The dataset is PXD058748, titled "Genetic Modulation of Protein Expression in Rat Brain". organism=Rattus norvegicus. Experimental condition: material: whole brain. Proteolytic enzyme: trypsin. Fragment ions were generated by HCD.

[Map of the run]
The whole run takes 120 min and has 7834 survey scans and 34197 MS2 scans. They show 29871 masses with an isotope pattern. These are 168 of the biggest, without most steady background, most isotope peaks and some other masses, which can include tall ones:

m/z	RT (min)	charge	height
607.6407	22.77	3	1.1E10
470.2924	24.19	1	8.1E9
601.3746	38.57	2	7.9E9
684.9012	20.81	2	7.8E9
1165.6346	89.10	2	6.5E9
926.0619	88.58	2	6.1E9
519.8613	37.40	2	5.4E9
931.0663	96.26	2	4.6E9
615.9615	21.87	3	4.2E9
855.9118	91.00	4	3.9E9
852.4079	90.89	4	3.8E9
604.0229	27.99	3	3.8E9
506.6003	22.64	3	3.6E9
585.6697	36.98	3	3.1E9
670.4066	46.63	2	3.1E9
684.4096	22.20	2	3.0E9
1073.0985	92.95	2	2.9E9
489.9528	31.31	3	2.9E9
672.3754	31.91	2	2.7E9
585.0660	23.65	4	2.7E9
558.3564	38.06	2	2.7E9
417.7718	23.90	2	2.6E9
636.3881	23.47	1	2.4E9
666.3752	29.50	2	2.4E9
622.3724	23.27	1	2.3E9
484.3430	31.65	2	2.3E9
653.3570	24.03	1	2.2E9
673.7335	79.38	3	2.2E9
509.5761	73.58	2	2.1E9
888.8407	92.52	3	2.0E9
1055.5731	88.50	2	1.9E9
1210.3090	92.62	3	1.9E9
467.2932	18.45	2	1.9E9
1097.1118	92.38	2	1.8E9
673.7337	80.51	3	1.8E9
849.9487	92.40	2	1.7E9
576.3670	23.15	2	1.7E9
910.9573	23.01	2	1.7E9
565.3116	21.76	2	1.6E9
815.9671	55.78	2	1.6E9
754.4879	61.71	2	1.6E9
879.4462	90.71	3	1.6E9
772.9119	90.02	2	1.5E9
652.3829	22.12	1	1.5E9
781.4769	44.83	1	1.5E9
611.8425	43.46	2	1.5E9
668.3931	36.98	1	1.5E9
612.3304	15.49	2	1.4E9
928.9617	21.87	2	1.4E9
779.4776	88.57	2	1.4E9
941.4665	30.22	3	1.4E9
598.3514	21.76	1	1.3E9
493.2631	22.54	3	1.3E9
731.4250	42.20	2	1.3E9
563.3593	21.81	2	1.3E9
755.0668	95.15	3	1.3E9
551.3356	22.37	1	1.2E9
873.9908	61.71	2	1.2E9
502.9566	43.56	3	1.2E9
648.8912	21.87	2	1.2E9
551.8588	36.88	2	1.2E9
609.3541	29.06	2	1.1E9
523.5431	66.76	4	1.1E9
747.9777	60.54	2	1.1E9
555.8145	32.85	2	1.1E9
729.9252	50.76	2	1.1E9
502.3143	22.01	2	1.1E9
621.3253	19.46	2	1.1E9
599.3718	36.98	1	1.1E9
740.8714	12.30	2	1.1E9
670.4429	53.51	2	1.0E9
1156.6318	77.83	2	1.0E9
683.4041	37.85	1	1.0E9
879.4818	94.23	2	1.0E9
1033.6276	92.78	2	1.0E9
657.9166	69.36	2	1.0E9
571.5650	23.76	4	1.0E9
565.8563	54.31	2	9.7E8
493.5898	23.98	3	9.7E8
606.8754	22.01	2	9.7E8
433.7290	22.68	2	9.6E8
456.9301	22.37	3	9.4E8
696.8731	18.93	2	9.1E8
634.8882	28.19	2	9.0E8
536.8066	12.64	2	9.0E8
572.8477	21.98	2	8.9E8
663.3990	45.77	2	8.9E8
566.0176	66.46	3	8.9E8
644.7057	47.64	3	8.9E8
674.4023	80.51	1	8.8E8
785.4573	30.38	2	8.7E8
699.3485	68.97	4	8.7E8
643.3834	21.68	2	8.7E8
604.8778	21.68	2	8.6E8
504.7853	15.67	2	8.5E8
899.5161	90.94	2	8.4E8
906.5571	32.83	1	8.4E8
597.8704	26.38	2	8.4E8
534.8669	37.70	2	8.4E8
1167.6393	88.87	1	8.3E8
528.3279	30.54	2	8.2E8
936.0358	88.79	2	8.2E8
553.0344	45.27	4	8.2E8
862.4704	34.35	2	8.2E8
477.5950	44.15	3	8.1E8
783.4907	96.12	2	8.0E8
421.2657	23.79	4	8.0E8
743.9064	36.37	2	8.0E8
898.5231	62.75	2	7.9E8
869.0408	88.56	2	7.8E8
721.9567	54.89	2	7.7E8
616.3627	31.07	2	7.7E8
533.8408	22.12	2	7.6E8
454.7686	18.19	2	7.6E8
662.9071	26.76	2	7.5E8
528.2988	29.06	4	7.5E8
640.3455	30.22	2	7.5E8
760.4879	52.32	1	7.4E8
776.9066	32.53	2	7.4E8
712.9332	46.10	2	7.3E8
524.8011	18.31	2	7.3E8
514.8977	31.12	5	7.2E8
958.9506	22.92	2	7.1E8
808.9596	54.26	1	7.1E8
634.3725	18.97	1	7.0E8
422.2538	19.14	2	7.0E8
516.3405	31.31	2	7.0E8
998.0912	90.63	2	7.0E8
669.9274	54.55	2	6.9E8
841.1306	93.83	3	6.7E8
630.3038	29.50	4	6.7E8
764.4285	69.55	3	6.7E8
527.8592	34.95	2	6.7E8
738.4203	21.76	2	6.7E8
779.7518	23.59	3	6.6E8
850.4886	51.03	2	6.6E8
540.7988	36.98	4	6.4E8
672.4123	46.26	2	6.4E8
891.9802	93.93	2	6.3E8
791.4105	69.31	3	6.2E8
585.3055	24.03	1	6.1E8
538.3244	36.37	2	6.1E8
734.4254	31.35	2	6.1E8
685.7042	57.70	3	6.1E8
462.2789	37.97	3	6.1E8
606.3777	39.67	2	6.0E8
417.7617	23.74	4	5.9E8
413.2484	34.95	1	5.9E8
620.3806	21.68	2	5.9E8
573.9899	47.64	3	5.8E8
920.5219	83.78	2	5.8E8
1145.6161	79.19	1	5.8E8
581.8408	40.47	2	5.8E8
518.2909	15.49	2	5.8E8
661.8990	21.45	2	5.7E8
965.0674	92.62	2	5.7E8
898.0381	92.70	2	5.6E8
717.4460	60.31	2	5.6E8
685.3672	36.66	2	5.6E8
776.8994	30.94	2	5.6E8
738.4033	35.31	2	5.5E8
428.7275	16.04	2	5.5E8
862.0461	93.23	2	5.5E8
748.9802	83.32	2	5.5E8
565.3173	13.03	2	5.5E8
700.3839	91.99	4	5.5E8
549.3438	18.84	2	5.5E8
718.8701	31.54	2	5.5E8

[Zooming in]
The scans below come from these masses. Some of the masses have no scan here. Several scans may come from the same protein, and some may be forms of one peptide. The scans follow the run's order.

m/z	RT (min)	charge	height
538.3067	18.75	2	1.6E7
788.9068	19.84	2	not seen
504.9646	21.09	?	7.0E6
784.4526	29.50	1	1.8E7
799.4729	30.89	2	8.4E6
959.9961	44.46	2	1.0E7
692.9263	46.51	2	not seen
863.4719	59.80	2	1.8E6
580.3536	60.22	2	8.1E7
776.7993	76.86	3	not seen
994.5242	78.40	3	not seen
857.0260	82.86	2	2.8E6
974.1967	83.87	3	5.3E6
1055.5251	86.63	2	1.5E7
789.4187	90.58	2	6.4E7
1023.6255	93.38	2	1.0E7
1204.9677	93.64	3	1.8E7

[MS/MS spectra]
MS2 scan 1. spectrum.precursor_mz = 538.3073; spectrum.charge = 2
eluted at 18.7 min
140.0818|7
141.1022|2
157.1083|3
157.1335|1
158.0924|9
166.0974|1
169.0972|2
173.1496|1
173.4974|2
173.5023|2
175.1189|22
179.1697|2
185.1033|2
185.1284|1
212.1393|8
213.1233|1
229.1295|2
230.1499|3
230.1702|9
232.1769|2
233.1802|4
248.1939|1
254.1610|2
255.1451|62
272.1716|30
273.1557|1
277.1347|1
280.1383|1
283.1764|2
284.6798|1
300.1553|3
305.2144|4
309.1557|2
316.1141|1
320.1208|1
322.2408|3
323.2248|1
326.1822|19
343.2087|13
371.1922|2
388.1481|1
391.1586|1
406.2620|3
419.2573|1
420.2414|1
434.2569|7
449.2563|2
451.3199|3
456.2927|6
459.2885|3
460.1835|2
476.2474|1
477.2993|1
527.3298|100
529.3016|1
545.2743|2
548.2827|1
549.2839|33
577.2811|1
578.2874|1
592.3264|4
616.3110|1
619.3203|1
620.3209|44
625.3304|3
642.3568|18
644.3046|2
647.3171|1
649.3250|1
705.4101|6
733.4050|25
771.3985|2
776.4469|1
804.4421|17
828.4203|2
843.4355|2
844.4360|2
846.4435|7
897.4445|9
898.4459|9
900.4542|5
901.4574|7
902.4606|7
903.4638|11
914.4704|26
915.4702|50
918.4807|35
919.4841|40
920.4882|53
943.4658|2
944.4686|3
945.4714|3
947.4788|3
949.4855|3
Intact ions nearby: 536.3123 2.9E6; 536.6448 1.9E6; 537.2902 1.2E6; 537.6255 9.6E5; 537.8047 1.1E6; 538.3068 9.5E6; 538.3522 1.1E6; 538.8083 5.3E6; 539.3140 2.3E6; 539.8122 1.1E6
Match: [TMTpro]-EDAIAPR
Confidence: almost certain
Protein: Endothelial cell-selective adhesion molecule (Esam, Q6AYD4)
Ions assigned:
internal AP-CO: 141.1022
y1-H2O+: 157.1083
internal AI-CO: 157.1335
y1-NH3+: 158.0924
internal AP: 169.0972
y1+: 175.1189
internal AI: 185.1284
y2-H2O+: 254.1610
y2-NH3+: 255.1451
y2+: 272.1716
internal DAI: 300.1553
intact tag: 305.2144
y3-NH3+: 326.1822
y3+: 343.2087
internal DAIA: 371.1922
a1+: 406.2620
b1+: 434.2569
y4+: 456.2927
y5+: 527.3298
prec-H2O++: 529.3016
b2+: 549.2839
a3+: 592.3264
b3+: 620.3209
y6-NH3+: 625.3304
y6+: 642.3568
a4+: 705.4101
b4+: 733.4050
a5+: 776.4469
b5+: 804.4421

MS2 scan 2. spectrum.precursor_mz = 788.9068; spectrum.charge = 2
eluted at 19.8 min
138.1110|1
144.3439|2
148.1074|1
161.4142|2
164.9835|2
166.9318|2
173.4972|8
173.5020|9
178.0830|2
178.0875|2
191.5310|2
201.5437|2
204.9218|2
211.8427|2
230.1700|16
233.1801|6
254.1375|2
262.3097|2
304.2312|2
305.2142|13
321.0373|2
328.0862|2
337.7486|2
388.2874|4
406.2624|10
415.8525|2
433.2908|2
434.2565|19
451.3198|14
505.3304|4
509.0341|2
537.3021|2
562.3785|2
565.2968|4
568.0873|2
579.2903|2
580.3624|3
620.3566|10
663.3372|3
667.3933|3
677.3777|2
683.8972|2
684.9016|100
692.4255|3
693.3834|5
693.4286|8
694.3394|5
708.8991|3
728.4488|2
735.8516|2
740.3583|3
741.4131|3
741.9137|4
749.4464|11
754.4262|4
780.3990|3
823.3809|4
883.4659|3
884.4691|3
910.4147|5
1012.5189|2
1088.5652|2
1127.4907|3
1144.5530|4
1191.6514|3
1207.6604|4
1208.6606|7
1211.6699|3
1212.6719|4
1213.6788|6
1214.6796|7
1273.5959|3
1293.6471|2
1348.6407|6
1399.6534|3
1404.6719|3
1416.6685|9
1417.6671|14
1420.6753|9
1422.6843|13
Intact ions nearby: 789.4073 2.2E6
Match: [TMTpro]-EMEESSEK[TMTpro]
Confidence: almost certain
Protein: Caveolae-associated protein 2 (Cavin2, Q66H98)
Ions assigned:
intact tag: 305.2142
a1+: 406.2624
b1+: 434.2565
y1+: 451.3198
a2+: 537.3021
b2+: 565.2968
y2+: 580.3624
y3+: 667.3933
b3+: 694.3394
y4+: 754.4262
b4+: 823.3809
y5+: 883.4659
b5+: 910.4147
y6+: 1012.5189

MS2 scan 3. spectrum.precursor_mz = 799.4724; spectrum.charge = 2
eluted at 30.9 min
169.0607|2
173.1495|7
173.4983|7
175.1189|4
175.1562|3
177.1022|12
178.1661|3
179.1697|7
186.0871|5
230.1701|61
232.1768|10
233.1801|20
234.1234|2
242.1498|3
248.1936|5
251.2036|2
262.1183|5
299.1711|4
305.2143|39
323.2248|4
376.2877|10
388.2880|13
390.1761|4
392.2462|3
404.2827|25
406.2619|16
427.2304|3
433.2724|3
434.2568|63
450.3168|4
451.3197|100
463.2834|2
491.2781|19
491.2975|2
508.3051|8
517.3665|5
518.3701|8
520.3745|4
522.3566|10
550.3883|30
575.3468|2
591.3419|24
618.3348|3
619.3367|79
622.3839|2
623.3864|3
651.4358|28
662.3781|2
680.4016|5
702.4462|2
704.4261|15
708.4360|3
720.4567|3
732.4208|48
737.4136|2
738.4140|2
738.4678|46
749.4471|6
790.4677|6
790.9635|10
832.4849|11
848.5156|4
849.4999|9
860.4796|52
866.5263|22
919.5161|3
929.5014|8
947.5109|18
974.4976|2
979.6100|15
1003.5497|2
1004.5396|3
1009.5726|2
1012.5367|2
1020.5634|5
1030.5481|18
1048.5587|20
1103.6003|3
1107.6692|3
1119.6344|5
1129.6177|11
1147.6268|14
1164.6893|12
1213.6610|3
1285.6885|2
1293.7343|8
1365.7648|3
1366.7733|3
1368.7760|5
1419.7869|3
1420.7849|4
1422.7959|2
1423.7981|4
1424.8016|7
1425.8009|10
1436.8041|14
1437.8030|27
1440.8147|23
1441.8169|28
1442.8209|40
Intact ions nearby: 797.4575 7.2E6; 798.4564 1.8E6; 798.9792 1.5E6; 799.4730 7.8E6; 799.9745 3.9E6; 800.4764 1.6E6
Match: [TMTpro]-EGQLQSTVK[TMTpro]
Confidence: almost certain
Protein: Myosin phosphatase Rho interacting protein (Mprip, A0A0G2JUR5)
Ions assigned:
internal GQ: 186.0871
internal QL: 242.1498
internal GQL: 299.1711
intact tag: 305.2143
a1+: 406.2619
internal GQLQ: 427.2304
b1+: 434.2568
y1+: 451.3197
a2+: 463.2834
b2+: 491.2781
y2+: 550.3883
a3+: 591.3419
b3+: 619.3367
y3+: 651.4358
a4+: 704.4261
y4-H2O+: 720.4567
b4+: 732.4208
y4+: 738.4678
prec-H2O++: 790.4677
prec-NH3++: 790.9635
a5+: 832.4849
y5-H2O+: 848.5156
y5-NH3+: 849.4999
b5+: 860.4796
y5+: 866.5263
a6+: 919.5161
b6-H2O+: 929.5014
b6+: 947.5109
y6+: 979.6100
a7+: 1020.5634
b7-H2O+: 1030.5481
b7+: 1048.5587
y7+: 1107.6692
a8+: 1119.6344
b8-H2O+: 1129.6177
b8+: 1147.6268
y8+: 1164.6893

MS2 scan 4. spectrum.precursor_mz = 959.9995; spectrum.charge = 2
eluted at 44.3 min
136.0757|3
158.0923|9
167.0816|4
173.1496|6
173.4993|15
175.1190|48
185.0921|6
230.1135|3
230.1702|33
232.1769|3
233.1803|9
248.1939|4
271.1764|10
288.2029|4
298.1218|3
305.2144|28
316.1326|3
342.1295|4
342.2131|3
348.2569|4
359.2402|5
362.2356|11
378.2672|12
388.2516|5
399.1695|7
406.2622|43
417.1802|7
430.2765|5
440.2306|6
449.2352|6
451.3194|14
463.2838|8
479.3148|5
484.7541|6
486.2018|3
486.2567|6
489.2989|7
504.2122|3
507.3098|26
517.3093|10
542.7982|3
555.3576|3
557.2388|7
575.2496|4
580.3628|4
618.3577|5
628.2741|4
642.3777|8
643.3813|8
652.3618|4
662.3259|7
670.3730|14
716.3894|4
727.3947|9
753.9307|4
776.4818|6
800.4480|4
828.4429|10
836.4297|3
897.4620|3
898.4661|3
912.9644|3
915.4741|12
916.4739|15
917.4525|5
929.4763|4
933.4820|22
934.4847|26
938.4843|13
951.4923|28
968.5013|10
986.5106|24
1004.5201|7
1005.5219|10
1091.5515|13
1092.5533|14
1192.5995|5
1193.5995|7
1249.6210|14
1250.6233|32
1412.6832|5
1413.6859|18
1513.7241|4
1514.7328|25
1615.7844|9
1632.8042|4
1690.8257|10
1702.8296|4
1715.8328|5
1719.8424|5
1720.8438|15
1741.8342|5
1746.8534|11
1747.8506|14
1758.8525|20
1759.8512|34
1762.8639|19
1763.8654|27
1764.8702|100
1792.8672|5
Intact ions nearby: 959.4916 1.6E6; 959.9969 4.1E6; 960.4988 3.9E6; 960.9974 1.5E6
Match: [TMTpro]-TTYGTSAPSMTSAALR
Confidence: almost certain
Protein: Aflatoxin B1 aldehyde reductase member 2 (Akr7a2, Q8CG45)
Ions assigned:
immonium Y: 136.0757
y1-NH3+: 158.0923
y1+: 175.1190
internal SAA: 230.1135
y2-NH3+: 271.1764
y2+: 288.2029
internal PSM-H2O: 298.1218
intact tag: 305.2144
internal PSM: 316.1326
y3-NH3+: 342.2131
y3+: 359.2402
a1+: 378.2672
b1+: 406.2622
internal PSMT: 417.1802
y4+: 430.2765
a2+: 479.3148
b2-H2O+: 489.2989
internal PSMTS: 504.2122
b2+: 507.3098
y5+: 517.3093
internal PSMTSA: 575.2496
y6+: 618.3577
a3+: 642.3777
b3-H2O+: 652.3618
b3+: 670.3730
b4+: 727.3947
a5+: 800.4480
b5+: 828.4429
y8+: 836.4297
b6-H2O+: 897.4620
b6-H2O+ iso1: 898.4661
b6+: 915.4741
y9+: 933.4820
y9+ iso1: 934.4847
prec-NH3++: 951.4923
b7-H2O+: 968.5013
b7+: 986.5106
y10+: 1004.5201
y11+: 1091.5515
y11+ iso1: 1092.5533
y12+: 1192.5995
y13+: 1249.6210
y14+: 1412.6832
y15+: 1513.7241

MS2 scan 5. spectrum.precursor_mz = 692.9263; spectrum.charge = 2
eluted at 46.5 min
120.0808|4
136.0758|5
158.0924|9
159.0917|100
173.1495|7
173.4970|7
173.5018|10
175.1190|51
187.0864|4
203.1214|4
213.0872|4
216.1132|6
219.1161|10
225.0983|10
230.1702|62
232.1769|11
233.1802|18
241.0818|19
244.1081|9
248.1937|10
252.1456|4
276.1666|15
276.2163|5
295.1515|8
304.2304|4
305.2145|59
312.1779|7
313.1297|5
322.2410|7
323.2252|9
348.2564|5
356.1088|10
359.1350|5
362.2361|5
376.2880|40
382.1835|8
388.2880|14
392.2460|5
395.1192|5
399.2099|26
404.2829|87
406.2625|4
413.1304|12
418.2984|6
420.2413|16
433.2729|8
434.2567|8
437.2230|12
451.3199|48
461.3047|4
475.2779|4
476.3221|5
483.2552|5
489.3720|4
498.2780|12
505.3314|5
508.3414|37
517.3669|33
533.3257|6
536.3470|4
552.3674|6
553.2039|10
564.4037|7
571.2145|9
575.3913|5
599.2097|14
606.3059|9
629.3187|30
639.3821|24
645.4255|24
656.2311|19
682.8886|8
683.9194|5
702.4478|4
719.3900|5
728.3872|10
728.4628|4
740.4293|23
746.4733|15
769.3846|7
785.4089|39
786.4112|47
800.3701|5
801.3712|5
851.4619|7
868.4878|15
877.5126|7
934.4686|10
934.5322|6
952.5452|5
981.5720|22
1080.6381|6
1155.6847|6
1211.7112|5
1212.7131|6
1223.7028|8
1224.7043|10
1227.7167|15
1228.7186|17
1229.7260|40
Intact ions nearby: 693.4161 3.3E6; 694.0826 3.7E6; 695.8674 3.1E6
Match: [TMTpro]-VIQTMGK[TMTpro]
Confidence: almost certain
Protein: Sodium-dependent phosphate transporter 2 (Slc20a2, Q63488) (or a close relative)
Ions assigned:
intact tag: 305.2145
a1+: 376.2880
b1+: 404.2829
y1+: 451.3199
a2+: 489.3720
y2+: 508.3414
b2+: 517.3669
y3+: 639.3821
b3+: 645.4255
prec-H2O++: 683.9194
b4-H2O+: 728.4628
y4+: 740.4293
b4+: 746.4733
y5-NH3+: 851.4619
y5+: 868.4878
b5+: 877.5126
b6+: 934.5322
y6+: 981.5720

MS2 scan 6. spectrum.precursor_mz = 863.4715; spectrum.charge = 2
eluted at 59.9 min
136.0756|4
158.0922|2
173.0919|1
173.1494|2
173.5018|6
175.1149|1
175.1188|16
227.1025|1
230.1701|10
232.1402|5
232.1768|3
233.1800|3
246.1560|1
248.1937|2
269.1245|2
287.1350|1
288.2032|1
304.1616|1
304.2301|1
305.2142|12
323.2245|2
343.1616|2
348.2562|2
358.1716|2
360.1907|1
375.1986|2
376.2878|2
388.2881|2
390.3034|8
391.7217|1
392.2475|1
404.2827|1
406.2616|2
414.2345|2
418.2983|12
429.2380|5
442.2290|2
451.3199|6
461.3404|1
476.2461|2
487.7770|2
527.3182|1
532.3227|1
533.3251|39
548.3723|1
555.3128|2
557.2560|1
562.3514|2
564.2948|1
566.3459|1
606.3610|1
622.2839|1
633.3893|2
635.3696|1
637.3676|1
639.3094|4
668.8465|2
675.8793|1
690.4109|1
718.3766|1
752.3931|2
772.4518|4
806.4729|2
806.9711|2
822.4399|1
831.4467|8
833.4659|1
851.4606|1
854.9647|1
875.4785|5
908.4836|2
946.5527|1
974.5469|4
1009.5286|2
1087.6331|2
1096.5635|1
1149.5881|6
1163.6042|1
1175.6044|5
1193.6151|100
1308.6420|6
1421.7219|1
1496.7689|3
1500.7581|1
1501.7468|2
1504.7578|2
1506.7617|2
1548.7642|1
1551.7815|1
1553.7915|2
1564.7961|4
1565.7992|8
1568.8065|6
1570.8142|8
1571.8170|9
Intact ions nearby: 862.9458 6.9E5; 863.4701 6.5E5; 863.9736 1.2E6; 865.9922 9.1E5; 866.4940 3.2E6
Match: [TMTpro]-IDPSTGVLYTAER
Confidence: almost certain
Protein: Protocadherin Fat 3 (Fat3, Q8R508)
Ions assigned:
immonium Y: 136.0756
y1-NH3+: 158.0922
internal TA: 173.0919
y1+: 175.1188
y2-NH3+: 287.1350
y2+: 304.1616
intact tag: 305.2142
internal PSTG: 343.1616
y3-NH3+: 358.1716
y3+: 375.1986
a1+: 390.3034
b1+: 418.2983
internal PSTGV: 442.2290
y4+: 476.2461
b2+: 533.3251
internal PSTGVL: 555.3128
y5-NH3+: 622.2839
y5+: 639.3094
y6+: 752.3931
y7+: 851.4606
prec-NH3++: 854.9647
b6+: 875.4785
y8+: 908.4836
a7+: 946.5527
b7+: 974.5469
y9+: 1009.5286
b8+: 1087.6331
y10+: 1096.5635
y11-H2O+: 1175.6044
y11+: 1193.6151
y12+: 1308.6420

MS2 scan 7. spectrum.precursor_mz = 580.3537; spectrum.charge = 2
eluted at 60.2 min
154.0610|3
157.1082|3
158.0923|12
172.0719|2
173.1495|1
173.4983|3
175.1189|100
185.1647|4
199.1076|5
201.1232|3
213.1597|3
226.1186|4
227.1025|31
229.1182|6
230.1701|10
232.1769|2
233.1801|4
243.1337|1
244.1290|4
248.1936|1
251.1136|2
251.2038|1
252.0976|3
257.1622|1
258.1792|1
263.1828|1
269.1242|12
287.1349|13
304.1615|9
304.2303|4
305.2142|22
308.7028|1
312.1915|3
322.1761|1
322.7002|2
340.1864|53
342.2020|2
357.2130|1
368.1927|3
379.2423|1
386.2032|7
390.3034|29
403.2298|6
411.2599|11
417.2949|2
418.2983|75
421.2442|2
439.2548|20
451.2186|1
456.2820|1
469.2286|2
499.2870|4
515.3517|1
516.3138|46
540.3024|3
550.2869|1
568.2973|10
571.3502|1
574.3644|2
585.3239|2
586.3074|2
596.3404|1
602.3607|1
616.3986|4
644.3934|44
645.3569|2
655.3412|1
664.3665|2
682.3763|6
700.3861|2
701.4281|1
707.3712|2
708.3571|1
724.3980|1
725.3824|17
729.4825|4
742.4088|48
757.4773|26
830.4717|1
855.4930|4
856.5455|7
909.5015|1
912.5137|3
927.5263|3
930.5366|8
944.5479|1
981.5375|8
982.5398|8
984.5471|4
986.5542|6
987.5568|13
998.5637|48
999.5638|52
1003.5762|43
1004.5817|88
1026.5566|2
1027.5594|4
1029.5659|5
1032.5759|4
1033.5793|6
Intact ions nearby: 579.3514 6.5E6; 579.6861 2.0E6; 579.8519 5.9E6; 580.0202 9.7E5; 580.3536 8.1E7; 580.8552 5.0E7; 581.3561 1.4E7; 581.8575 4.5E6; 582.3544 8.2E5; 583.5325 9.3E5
Match: [TMTpro]-LPELVER
Confidence: more likely than not
Alternative assignments: [TMTpro]-IPELVER [less likely]
I/L variants: identical fragment masses.
Protein: Methylmalonate-semialdehyde/malonate-semialdehyde dehydrogenase [acylating], mitochondrial (Aldh6a1, Q02253)
Ions assigned, taking the likeliest candidate:
y1-H2O+: 157.1082
y1-NH3+: 158.0923
y1+: 175.1189
internal LV-CO: 185.1647
internal PE-CO: 199.1076
internal VE-CO: 201.1232
internal LV: 213.1597
internal PE: 227.1025
internal VE: 229.1182
internal EL: 243.1337
y2-NH3+: 287.1349
y2+: 304.1615
intact tag: 305.2142
internal PEL-H2O: 322.1761
internal PEL: 340.1864
internal ELV: 342.2020
y3-NH3+: 386.2032
a1+: 390.3034
y3+: 403.2298
b1+: 418.2983
internal PELV: 439.2548
y4-NH3+: 499.2870
b2+: 515.3517
y4+: 516.3138
internal PELVE: 568.2973
prec-H2O++: 571.3502
a3+: 616.3986
b3+: 644.3934
y5+: 645.3569
y6-H2O+: 724.3980
y6-NH3+: 725.3824
a4+: 729.4825
y6+: 742.4088
b4+: 757.4773
b5+: 856.5455

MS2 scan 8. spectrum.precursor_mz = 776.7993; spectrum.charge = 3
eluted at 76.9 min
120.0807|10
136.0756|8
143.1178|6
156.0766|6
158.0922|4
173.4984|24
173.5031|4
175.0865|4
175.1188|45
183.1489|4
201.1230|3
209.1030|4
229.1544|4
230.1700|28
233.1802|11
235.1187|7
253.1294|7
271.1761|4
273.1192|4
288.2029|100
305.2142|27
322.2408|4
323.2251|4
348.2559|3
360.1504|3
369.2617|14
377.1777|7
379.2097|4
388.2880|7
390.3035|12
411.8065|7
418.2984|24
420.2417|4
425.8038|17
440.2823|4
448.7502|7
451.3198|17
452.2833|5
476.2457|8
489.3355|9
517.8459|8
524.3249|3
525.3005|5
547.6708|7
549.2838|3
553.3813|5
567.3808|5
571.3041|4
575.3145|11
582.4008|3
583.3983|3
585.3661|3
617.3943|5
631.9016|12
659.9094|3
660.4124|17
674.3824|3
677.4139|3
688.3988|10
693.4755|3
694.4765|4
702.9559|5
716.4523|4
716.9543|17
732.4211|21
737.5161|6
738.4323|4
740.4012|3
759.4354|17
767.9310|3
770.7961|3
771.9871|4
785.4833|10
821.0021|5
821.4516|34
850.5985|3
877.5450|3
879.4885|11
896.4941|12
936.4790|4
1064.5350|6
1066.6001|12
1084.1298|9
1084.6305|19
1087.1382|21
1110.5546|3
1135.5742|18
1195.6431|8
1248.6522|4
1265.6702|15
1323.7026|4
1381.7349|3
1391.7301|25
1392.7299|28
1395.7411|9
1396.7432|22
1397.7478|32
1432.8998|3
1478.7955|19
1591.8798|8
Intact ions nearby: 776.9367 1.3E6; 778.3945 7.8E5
Match: [TMTpro]-K[TMTpro]LPSVEGLHAIVVSDR
Confidence: almost certain
Protein: Ragulator complex protein LAMTOR3 (Lamtor3, Q5U204)
Ions assigned:
y1-NH3+: 158.0922
y1+: 175.1188
y2-NH3+: 273.1192
intact tag: 305.2142
y3-NH3+: 360.1504
b1++: 369.2617
y3+: 377.1777
internal GLHA: 379.2097
b2++: 425.8038
y8++: 448.7502
y4+: 476.2457
b4++: 517.8459
b5++: 567.3808
y5+: 575.3145
b6++: 631.9016
b7++: 660.4124
y6+: 688.3988
b8++: 716.9543
b1+: 737.5161
y7+: 759.4354
prec-H2O+++: 770.7961
b9++: 785.4833
b10++: 821.0021
b2+: 850.5985
b11++: 877.5450
y8+: 896.4941
y10+: 1066.6001
y11+: 1195.6431
y13+: 1381.7349
b8+: 1432.8998
y14+: 1478.7955
y15+: 1591.8798

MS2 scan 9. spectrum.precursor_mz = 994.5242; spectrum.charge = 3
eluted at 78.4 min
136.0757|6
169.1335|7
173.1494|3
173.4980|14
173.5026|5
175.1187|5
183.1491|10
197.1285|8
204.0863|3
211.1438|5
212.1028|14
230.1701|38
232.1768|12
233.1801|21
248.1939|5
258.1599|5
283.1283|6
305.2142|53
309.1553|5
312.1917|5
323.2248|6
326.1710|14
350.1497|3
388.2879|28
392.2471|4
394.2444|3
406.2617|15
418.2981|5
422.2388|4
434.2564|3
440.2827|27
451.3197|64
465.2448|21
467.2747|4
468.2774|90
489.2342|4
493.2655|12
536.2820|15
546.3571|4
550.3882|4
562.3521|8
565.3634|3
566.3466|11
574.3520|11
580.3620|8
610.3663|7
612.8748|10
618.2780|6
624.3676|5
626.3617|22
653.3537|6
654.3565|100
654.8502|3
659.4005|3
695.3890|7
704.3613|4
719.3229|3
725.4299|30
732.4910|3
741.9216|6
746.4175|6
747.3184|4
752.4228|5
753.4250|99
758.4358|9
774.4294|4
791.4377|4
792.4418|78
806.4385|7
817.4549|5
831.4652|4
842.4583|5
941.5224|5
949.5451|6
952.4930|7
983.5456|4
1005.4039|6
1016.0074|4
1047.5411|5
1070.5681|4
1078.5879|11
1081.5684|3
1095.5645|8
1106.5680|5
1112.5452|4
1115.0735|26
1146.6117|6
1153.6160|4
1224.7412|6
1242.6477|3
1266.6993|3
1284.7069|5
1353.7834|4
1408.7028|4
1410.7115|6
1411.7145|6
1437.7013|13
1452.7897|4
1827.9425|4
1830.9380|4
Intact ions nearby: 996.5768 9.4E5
Match: [TMTpro]-YWVPVEYEEEEK[TMTpro]PEDK[TMTpro]
Confidence: almost certain
Protein: Protein flightless-1 homolog (Flii, Q5RKI5)
Ions assigned:
immonium Y: 136.0757
internal VP-CO: 169.1335
internal VP: 197.1285
intact tag: 305.2142
internal PVE: 326.1710
a1+: 440.2827
y1+: 451.3197
b1+: 468.2774
internal PVEY: 489.2342
internal EK[TMTpro]: 562.3521
y2+: 566.3466
y5++: 612.8748
internal PVEYE: 618.2780
a2+: 626.3617
b2+: 654.3565
internal EK[TMTpro]P: 659.4005
y3+: 695.3890
a3+: 725.4299
y7++: 741.9216
internal PVEYEE: 747.3184
b3+: 753.4250
y4-H2O+: 774.4294
y4+: 792.4418
y8++: 806.4385
b5+: 949.5451
y10++: 952.4930
b6+: 1078.5879
b12++: 1095.5645
y13-NH3++: 1106.5680
y13++: 1115.0735
y5+: 1224.7412
y6+: 1353.7834

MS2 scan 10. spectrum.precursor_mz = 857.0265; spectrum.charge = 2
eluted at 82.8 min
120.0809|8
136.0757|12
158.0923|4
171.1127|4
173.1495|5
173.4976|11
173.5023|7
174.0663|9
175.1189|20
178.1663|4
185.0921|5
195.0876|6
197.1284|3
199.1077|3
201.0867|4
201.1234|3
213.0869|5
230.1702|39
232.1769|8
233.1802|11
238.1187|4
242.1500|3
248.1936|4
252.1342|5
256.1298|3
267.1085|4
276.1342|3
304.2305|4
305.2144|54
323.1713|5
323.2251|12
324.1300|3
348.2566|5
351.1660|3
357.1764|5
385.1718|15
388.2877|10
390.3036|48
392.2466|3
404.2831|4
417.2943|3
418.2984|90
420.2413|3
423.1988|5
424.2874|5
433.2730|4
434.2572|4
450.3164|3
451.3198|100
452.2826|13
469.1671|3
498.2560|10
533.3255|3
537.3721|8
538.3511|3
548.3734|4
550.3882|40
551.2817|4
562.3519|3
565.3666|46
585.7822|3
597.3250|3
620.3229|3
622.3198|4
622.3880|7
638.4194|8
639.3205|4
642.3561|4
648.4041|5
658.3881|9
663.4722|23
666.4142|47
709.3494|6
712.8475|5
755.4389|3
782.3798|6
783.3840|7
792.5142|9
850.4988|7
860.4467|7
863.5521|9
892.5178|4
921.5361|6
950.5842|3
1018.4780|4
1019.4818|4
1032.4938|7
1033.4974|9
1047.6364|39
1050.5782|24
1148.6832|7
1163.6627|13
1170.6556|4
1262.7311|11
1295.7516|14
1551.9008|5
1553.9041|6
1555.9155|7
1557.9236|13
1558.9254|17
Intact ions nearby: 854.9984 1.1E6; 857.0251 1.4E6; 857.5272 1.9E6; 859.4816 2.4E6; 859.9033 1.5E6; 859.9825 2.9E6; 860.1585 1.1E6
Match: [TMTpro]-IFTPSAEIVK[TMTpro]
Confidence: almost certain
Protein: Polyribonucleotide nucleotidyltransferase 1, mitochondrial (Pnpt1, G3V6G7)
Ions assigned:
immonium F: 120.0809
internal TP-CO: 171.1127
internal PS: 185.0921
internal TP: 199.1077
internal AE: 201.0867
internal PSA-H2O: 238.1187
internal PSA: 256.1298
intact tag: 305.2144
internal TPSA: 357.1764
internal PSAE: 385.1718
a1+: 390.3036
b1+: 418.2984
y1+: 451.3198
internal PSAEI: 498.2560
a2+: 537.3721
y2+: 550.3882
b2+: 565.3666
internal PSAEIV: 597.3250
a3+: 638.4194
b3-H2O+: 648.4041
y3+: 663.4722
b3+: 666.4142
y4+: 792.5142
b5+: 850.4988
y5+: 863.5521
b6+: 921.5361
y6+: 950.5842
y7+: 1047.6364
b7+: 1050.5782
y8+: 1148.6832
b8+: 1163.6627
b9+: 1262.7311
y9+: 1295.7516

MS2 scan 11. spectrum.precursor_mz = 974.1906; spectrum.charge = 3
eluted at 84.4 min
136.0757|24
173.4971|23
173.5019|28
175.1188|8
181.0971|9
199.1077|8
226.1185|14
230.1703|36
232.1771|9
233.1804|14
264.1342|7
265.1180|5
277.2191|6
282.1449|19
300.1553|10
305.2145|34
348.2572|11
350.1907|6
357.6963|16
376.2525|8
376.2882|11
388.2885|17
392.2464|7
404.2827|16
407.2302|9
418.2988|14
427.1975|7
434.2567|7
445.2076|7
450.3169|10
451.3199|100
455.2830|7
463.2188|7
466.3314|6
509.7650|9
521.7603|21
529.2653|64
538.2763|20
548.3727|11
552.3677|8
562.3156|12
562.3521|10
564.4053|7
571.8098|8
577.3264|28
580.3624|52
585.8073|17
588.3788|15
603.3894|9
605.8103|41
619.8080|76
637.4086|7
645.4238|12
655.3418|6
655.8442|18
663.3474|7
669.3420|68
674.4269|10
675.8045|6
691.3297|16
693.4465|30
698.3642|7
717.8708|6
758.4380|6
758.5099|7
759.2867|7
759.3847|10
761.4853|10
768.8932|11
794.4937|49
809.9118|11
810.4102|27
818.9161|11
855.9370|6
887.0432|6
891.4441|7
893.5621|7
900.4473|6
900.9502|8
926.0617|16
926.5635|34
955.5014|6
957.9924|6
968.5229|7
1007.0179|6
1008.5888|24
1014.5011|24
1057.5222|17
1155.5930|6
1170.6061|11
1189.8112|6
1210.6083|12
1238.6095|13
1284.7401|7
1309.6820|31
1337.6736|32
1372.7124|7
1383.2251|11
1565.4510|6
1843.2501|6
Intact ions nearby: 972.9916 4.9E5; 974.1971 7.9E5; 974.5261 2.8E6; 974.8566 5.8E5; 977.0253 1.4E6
Match: [TMTpro]-RQNGEEGYVPTTYIDVTLEK[TMTpro]
Confidence: almost certain
Protein: Formin-binding protein 1-like (Fnbp1l, Q2HWF0)
Ions assigned:
immonium Y: 136.0757
internal PT-H2O: 181.0971
internal PT: 199.1077
internal TY: 265.1180
internal PTT-H2O: 282.1449
internal PTT: 300.1553
intact tag: 305.2145
y1+: 451.3199
internal PTTY: 463.2188
b6++: 509.7650
b7-H2O++: 529.2653
b7++: 538.2763
y2-H2O+: 562.3521
y2+: 580.3624
b8++: 619.8080
b9++: 669.3420
internal PTTYID: 691.3297
y3+: 693.4465
b10++: 717.8708
b11-H2O++: 759.3847
y4+: 794.4937
b12-H2O++: 809.9118
b12-NH3++: 810.4102
b12++: 818.9161
b13-H2O++: 891.4441
y5+: 893.5621
b13++: 900.4473
b13++ iso1: 900.9502
prec-NH3+++: 968.5229
y6+: 1008.5888
b15++: 1014.5011
a8+: 1210.6083
b8+: 1238.6095
y8+: 1284.7401
a9+: 1309.6820
b9+: 1337.6736

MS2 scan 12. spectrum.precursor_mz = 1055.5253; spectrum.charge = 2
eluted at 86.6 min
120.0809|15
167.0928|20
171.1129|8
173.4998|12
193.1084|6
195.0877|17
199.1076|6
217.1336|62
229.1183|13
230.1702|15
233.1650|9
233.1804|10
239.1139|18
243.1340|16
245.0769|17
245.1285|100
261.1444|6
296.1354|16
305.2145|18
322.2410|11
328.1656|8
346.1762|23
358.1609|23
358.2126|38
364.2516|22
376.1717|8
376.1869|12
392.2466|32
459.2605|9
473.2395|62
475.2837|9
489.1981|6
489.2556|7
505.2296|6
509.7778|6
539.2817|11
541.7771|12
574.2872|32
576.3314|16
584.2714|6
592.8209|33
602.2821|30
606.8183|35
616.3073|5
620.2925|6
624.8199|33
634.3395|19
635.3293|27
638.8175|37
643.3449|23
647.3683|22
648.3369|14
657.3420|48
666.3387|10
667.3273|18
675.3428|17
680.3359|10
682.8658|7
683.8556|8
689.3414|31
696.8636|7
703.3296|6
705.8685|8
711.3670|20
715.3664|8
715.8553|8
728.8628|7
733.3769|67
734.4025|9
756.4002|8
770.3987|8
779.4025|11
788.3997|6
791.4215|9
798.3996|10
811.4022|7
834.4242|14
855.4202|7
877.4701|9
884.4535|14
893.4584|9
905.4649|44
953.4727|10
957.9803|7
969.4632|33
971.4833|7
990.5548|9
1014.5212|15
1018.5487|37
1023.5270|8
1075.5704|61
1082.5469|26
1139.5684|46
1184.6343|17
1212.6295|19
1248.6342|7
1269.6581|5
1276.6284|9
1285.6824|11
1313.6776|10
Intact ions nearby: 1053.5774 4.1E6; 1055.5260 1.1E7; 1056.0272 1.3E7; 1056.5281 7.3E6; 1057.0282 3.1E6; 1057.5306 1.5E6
Match: [TMTpro]-SM[Oxidation]TASGNLGHTPFLDEL
Confidence: almost certain
Protein: Cytochrome b-c1 complex subunit 2, mitochondrial (Uqcrc2, P32551)
Ions assigned:
immonium F: 120.0809
y2-H2O+: 243.1340
y2+: 261.1444
internal GHT: 296.1354
intact tag: 305.2145
internal TPF-H2O: 328.1656
internal TPF: 346.1762
y3-H2O+: 358.1609
internal PFL: 358.2126
a1+: 364.2516
y3+: 376.1717
internal FLD: 376.1869
b1+: 392.2466
internal TPFL: 459.2605
internal PFLD: 473.2395
b2-CH4SO+: 475.2837
y4+: 489.2556
internal FLDE: 505.2296
b2+: 539.2817
b3-CH4SO+: 576.3314
internal PFLDE: 602.2821
b10++: 638.8175
b4-CH4SO+: 647.3683
b11-H2O++: 680.3359
b11++: 689.3414
b4+: 711.3670
y6-H2O+: 715.3664
b12-H2O++: 728.8628
y6+: 733.3769
b5-CH4SO+: 734.4025
a5+: 770.3987
b6-CH4SO+: 791.4215
b5+: 798.3996
b13++: 811.4022
y7+: 834.4242
b6+: 855.4202
b7-CH4SO+: 905.4649
y8-H2O+: 953.4727
b7+: 969.4632
y8+: 971.4833
b8-CH4SO+: 1018.5487
prec-CH4SO++: 1023.5270
b9-CH4SO+: 1075.5704
b8+: 1082.5469
b9+: 1139.5684
b10-CH4SO+: 1212.6295
a10+: 1248.6342
b10+: 1276.6284
b11-CH4SO+: 1313.6776

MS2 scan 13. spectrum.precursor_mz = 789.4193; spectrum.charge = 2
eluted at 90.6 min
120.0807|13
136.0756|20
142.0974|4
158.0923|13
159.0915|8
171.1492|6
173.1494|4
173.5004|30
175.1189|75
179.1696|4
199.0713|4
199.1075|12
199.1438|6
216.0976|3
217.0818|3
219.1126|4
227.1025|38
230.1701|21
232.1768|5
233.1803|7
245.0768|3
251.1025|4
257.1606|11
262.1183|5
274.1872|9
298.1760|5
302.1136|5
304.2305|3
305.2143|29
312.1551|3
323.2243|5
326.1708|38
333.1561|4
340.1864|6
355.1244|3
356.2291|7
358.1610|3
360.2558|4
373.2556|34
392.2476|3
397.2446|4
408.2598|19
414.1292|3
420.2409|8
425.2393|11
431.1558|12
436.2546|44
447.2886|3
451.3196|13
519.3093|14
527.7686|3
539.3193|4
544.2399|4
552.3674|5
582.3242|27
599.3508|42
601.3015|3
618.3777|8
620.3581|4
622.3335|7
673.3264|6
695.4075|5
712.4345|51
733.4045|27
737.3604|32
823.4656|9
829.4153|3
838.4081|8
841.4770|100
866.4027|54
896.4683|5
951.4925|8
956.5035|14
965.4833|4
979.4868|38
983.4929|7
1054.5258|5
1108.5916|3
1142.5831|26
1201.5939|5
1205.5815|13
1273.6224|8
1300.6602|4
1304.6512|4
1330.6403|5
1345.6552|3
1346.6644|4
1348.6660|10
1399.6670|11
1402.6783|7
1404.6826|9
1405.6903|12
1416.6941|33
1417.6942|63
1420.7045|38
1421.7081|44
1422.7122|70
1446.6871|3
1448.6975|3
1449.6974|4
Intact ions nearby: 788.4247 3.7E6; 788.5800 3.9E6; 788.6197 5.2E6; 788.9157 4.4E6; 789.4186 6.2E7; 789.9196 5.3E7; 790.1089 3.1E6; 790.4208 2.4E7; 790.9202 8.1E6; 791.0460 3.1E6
Match: [TMTpro]-MWDELPEVVR
Confidence: almost certain
Protein: D-beta-hydroxybutyrate dehydrogenase, mitochondrial (Bdh1, P29147)
Ions assigned:
y1-NH3+: 158.0923
immonium W: 159.0915
internal VV-CO: 171.1492
y1+: 175.1189
internal PE-CO: 199.1075
internal VV: 199.1438
internal DE-CO: 217.0818
internal PE: 227.1025
internal DE: 245.0768
y2-NH3+: 257.1606
y2+: 274.1872
internal WD: 302.1136
intact tag: 305.2143
internal PEV: 326.1708
internal ELP: 340.1864
y3-NH3+: 356.2291
internal DEL: 358.1610
y3+: 373.2556
a1+: 408.2598
internal PEVV: 425.2393
internal WDE: 431.1558
b1+: 436.2546
internal WDEL: 544.2399
y5-NH3+: 582.3242
y5+: 599.3508
b2+: 622.3335
y6-NH3+: 695.4075
y6+: 712.4345
b3+: 737.3604
y7-H2O+: 823.4656
a4+: 838.4081
y7+: 841.4770
b4+: 866.4027
a5+: 951.4925
y8+: 956.5035
b5+: 979.4868
y9+: 1142.5831
b7+: 1205.5815
b8+: 1304.6512

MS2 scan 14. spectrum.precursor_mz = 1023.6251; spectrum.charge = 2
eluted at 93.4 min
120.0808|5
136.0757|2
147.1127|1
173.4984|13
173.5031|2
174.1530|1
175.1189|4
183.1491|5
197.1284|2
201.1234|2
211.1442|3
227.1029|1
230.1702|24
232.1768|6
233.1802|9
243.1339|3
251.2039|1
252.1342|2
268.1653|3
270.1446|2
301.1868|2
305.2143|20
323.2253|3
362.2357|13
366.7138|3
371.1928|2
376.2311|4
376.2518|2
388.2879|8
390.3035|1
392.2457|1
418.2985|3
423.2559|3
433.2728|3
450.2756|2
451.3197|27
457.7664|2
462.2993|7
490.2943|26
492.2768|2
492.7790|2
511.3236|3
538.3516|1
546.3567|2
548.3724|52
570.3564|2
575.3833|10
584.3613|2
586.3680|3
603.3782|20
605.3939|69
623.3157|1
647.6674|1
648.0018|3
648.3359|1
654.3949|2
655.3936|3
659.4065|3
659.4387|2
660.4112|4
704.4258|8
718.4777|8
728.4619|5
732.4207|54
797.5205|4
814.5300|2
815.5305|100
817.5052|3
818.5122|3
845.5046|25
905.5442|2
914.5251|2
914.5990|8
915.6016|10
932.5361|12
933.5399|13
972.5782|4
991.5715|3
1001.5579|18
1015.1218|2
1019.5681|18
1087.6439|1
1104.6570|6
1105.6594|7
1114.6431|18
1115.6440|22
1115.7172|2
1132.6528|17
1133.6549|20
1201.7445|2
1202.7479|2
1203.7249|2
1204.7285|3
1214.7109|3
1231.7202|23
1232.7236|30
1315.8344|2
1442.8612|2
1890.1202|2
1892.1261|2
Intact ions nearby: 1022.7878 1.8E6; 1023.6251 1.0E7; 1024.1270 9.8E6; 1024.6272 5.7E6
Match: [TMTpro]-GQLEISSLVPLGPK[TMTpro]
Confidence: almost certain
Protein: Rho guanine nucleotide exchange factor 10-like protein (Arhgef10l, M0RBM9)
Ions assigned:
internal PL-CO: 183.1491
internal VP: 197.1284
internal IS: 201.1234
internal PL: 211.1442
internal LE: 243.1339
internal PLG: 268.1653
intact tag: 305.2143
b1+: 362.2357
internal QLE: 371.1928
y1+: 451.3197
a2+: 462.2993
b2+: 490.2943
y2+: 548.3724
a3+: 575.3833
b3+: 603.3782
y3+: 605.3939
a4+: 704.4258
y4+: 718.4777
b4+: 732.4207
y5+: 815.5305
a5+: 817.5052
b5+: 845.5046
b6-H2O+: 914.5251
y6+: 914.5990
b6+: 932.5361
b6+ iso1: 933.5399
a7+: 991.5715
b7-H2O+: 1001.5579
prec-NH3++: 1015.1218
b7+: 1019.5681
a8+: 1104.6570
a8+ iso1: 1105.6594
b8-H2O+: 1114.6431
b8-H2O+ iso1: 1115.6440
b8+: 1132.6528
b8+ iso1: 1133.6549
y9+: 1201.7445
y9+ iso1: 1202.7479
a9+: 1203.7249
a9+ iso1: 1204.7285
b9+: 1231.7202
b9+ iso1: 1232.7236

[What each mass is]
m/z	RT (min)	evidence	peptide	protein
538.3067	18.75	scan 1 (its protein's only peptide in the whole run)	[TMTpro]-EDAIAPR	Esam (rests on one peptide)
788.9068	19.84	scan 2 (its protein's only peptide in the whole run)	[TMTpro]-EMEESSEK[TMTpro]	Cavin2 (rests on one peptide)
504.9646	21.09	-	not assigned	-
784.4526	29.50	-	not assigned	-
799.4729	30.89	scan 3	[TMTpro]-EGQLQSTVK[TMTpro]	Mprip
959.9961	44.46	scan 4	[TMTpro]-TTYGTSAPSMTSAALR	Akr7a2
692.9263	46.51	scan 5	[TMTpro]-VIQTMGK[TMTpro]	Slc20a2 (or a close relative)
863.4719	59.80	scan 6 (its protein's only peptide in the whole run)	[TMTpro]-IDPSTGVLYTAER	Fat3 (rests on one peptide)
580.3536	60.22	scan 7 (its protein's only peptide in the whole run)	[TMTpro]-LPELVER (I or L uncertain)	Aldh6a1 (rests on one peptide)
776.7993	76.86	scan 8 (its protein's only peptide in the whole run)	[TMTpro]-K[TMTpro]LPSVEGLHAIVVSDR	Lamtor3 (rests on one peptide)
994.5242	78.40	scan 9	[TMTpro]-YWVPVEYEEEEK[TMTpro]PEDK[TMTpro]	Flii
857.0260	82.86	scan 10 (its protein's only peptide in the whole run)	[TMTpro]-IFTPSAEIVK[TMTpro]	Pnpt1 (rests on one peptide)
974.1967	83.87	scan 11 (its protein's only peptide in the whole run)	[TMTpro]-RQNGEEGYVPTTYIDVTLEK[TMTpro]	Fnbp1l (rests on one peptide)
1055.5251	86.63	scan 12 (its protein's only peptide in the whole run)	[TMTpro]-SM[Oxidation]TASGNLGHTPFLDEL	Uqcrc2 (rests on one peptide)
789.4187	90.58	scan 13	[TMTpro]-MWDELPEVVR	Bdh1
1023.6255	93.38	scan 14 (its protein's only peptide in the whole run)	[TMTpro]-GQLEISSLVPLGPK[TMTpro]	Arhgef10l (rests on one peptide)
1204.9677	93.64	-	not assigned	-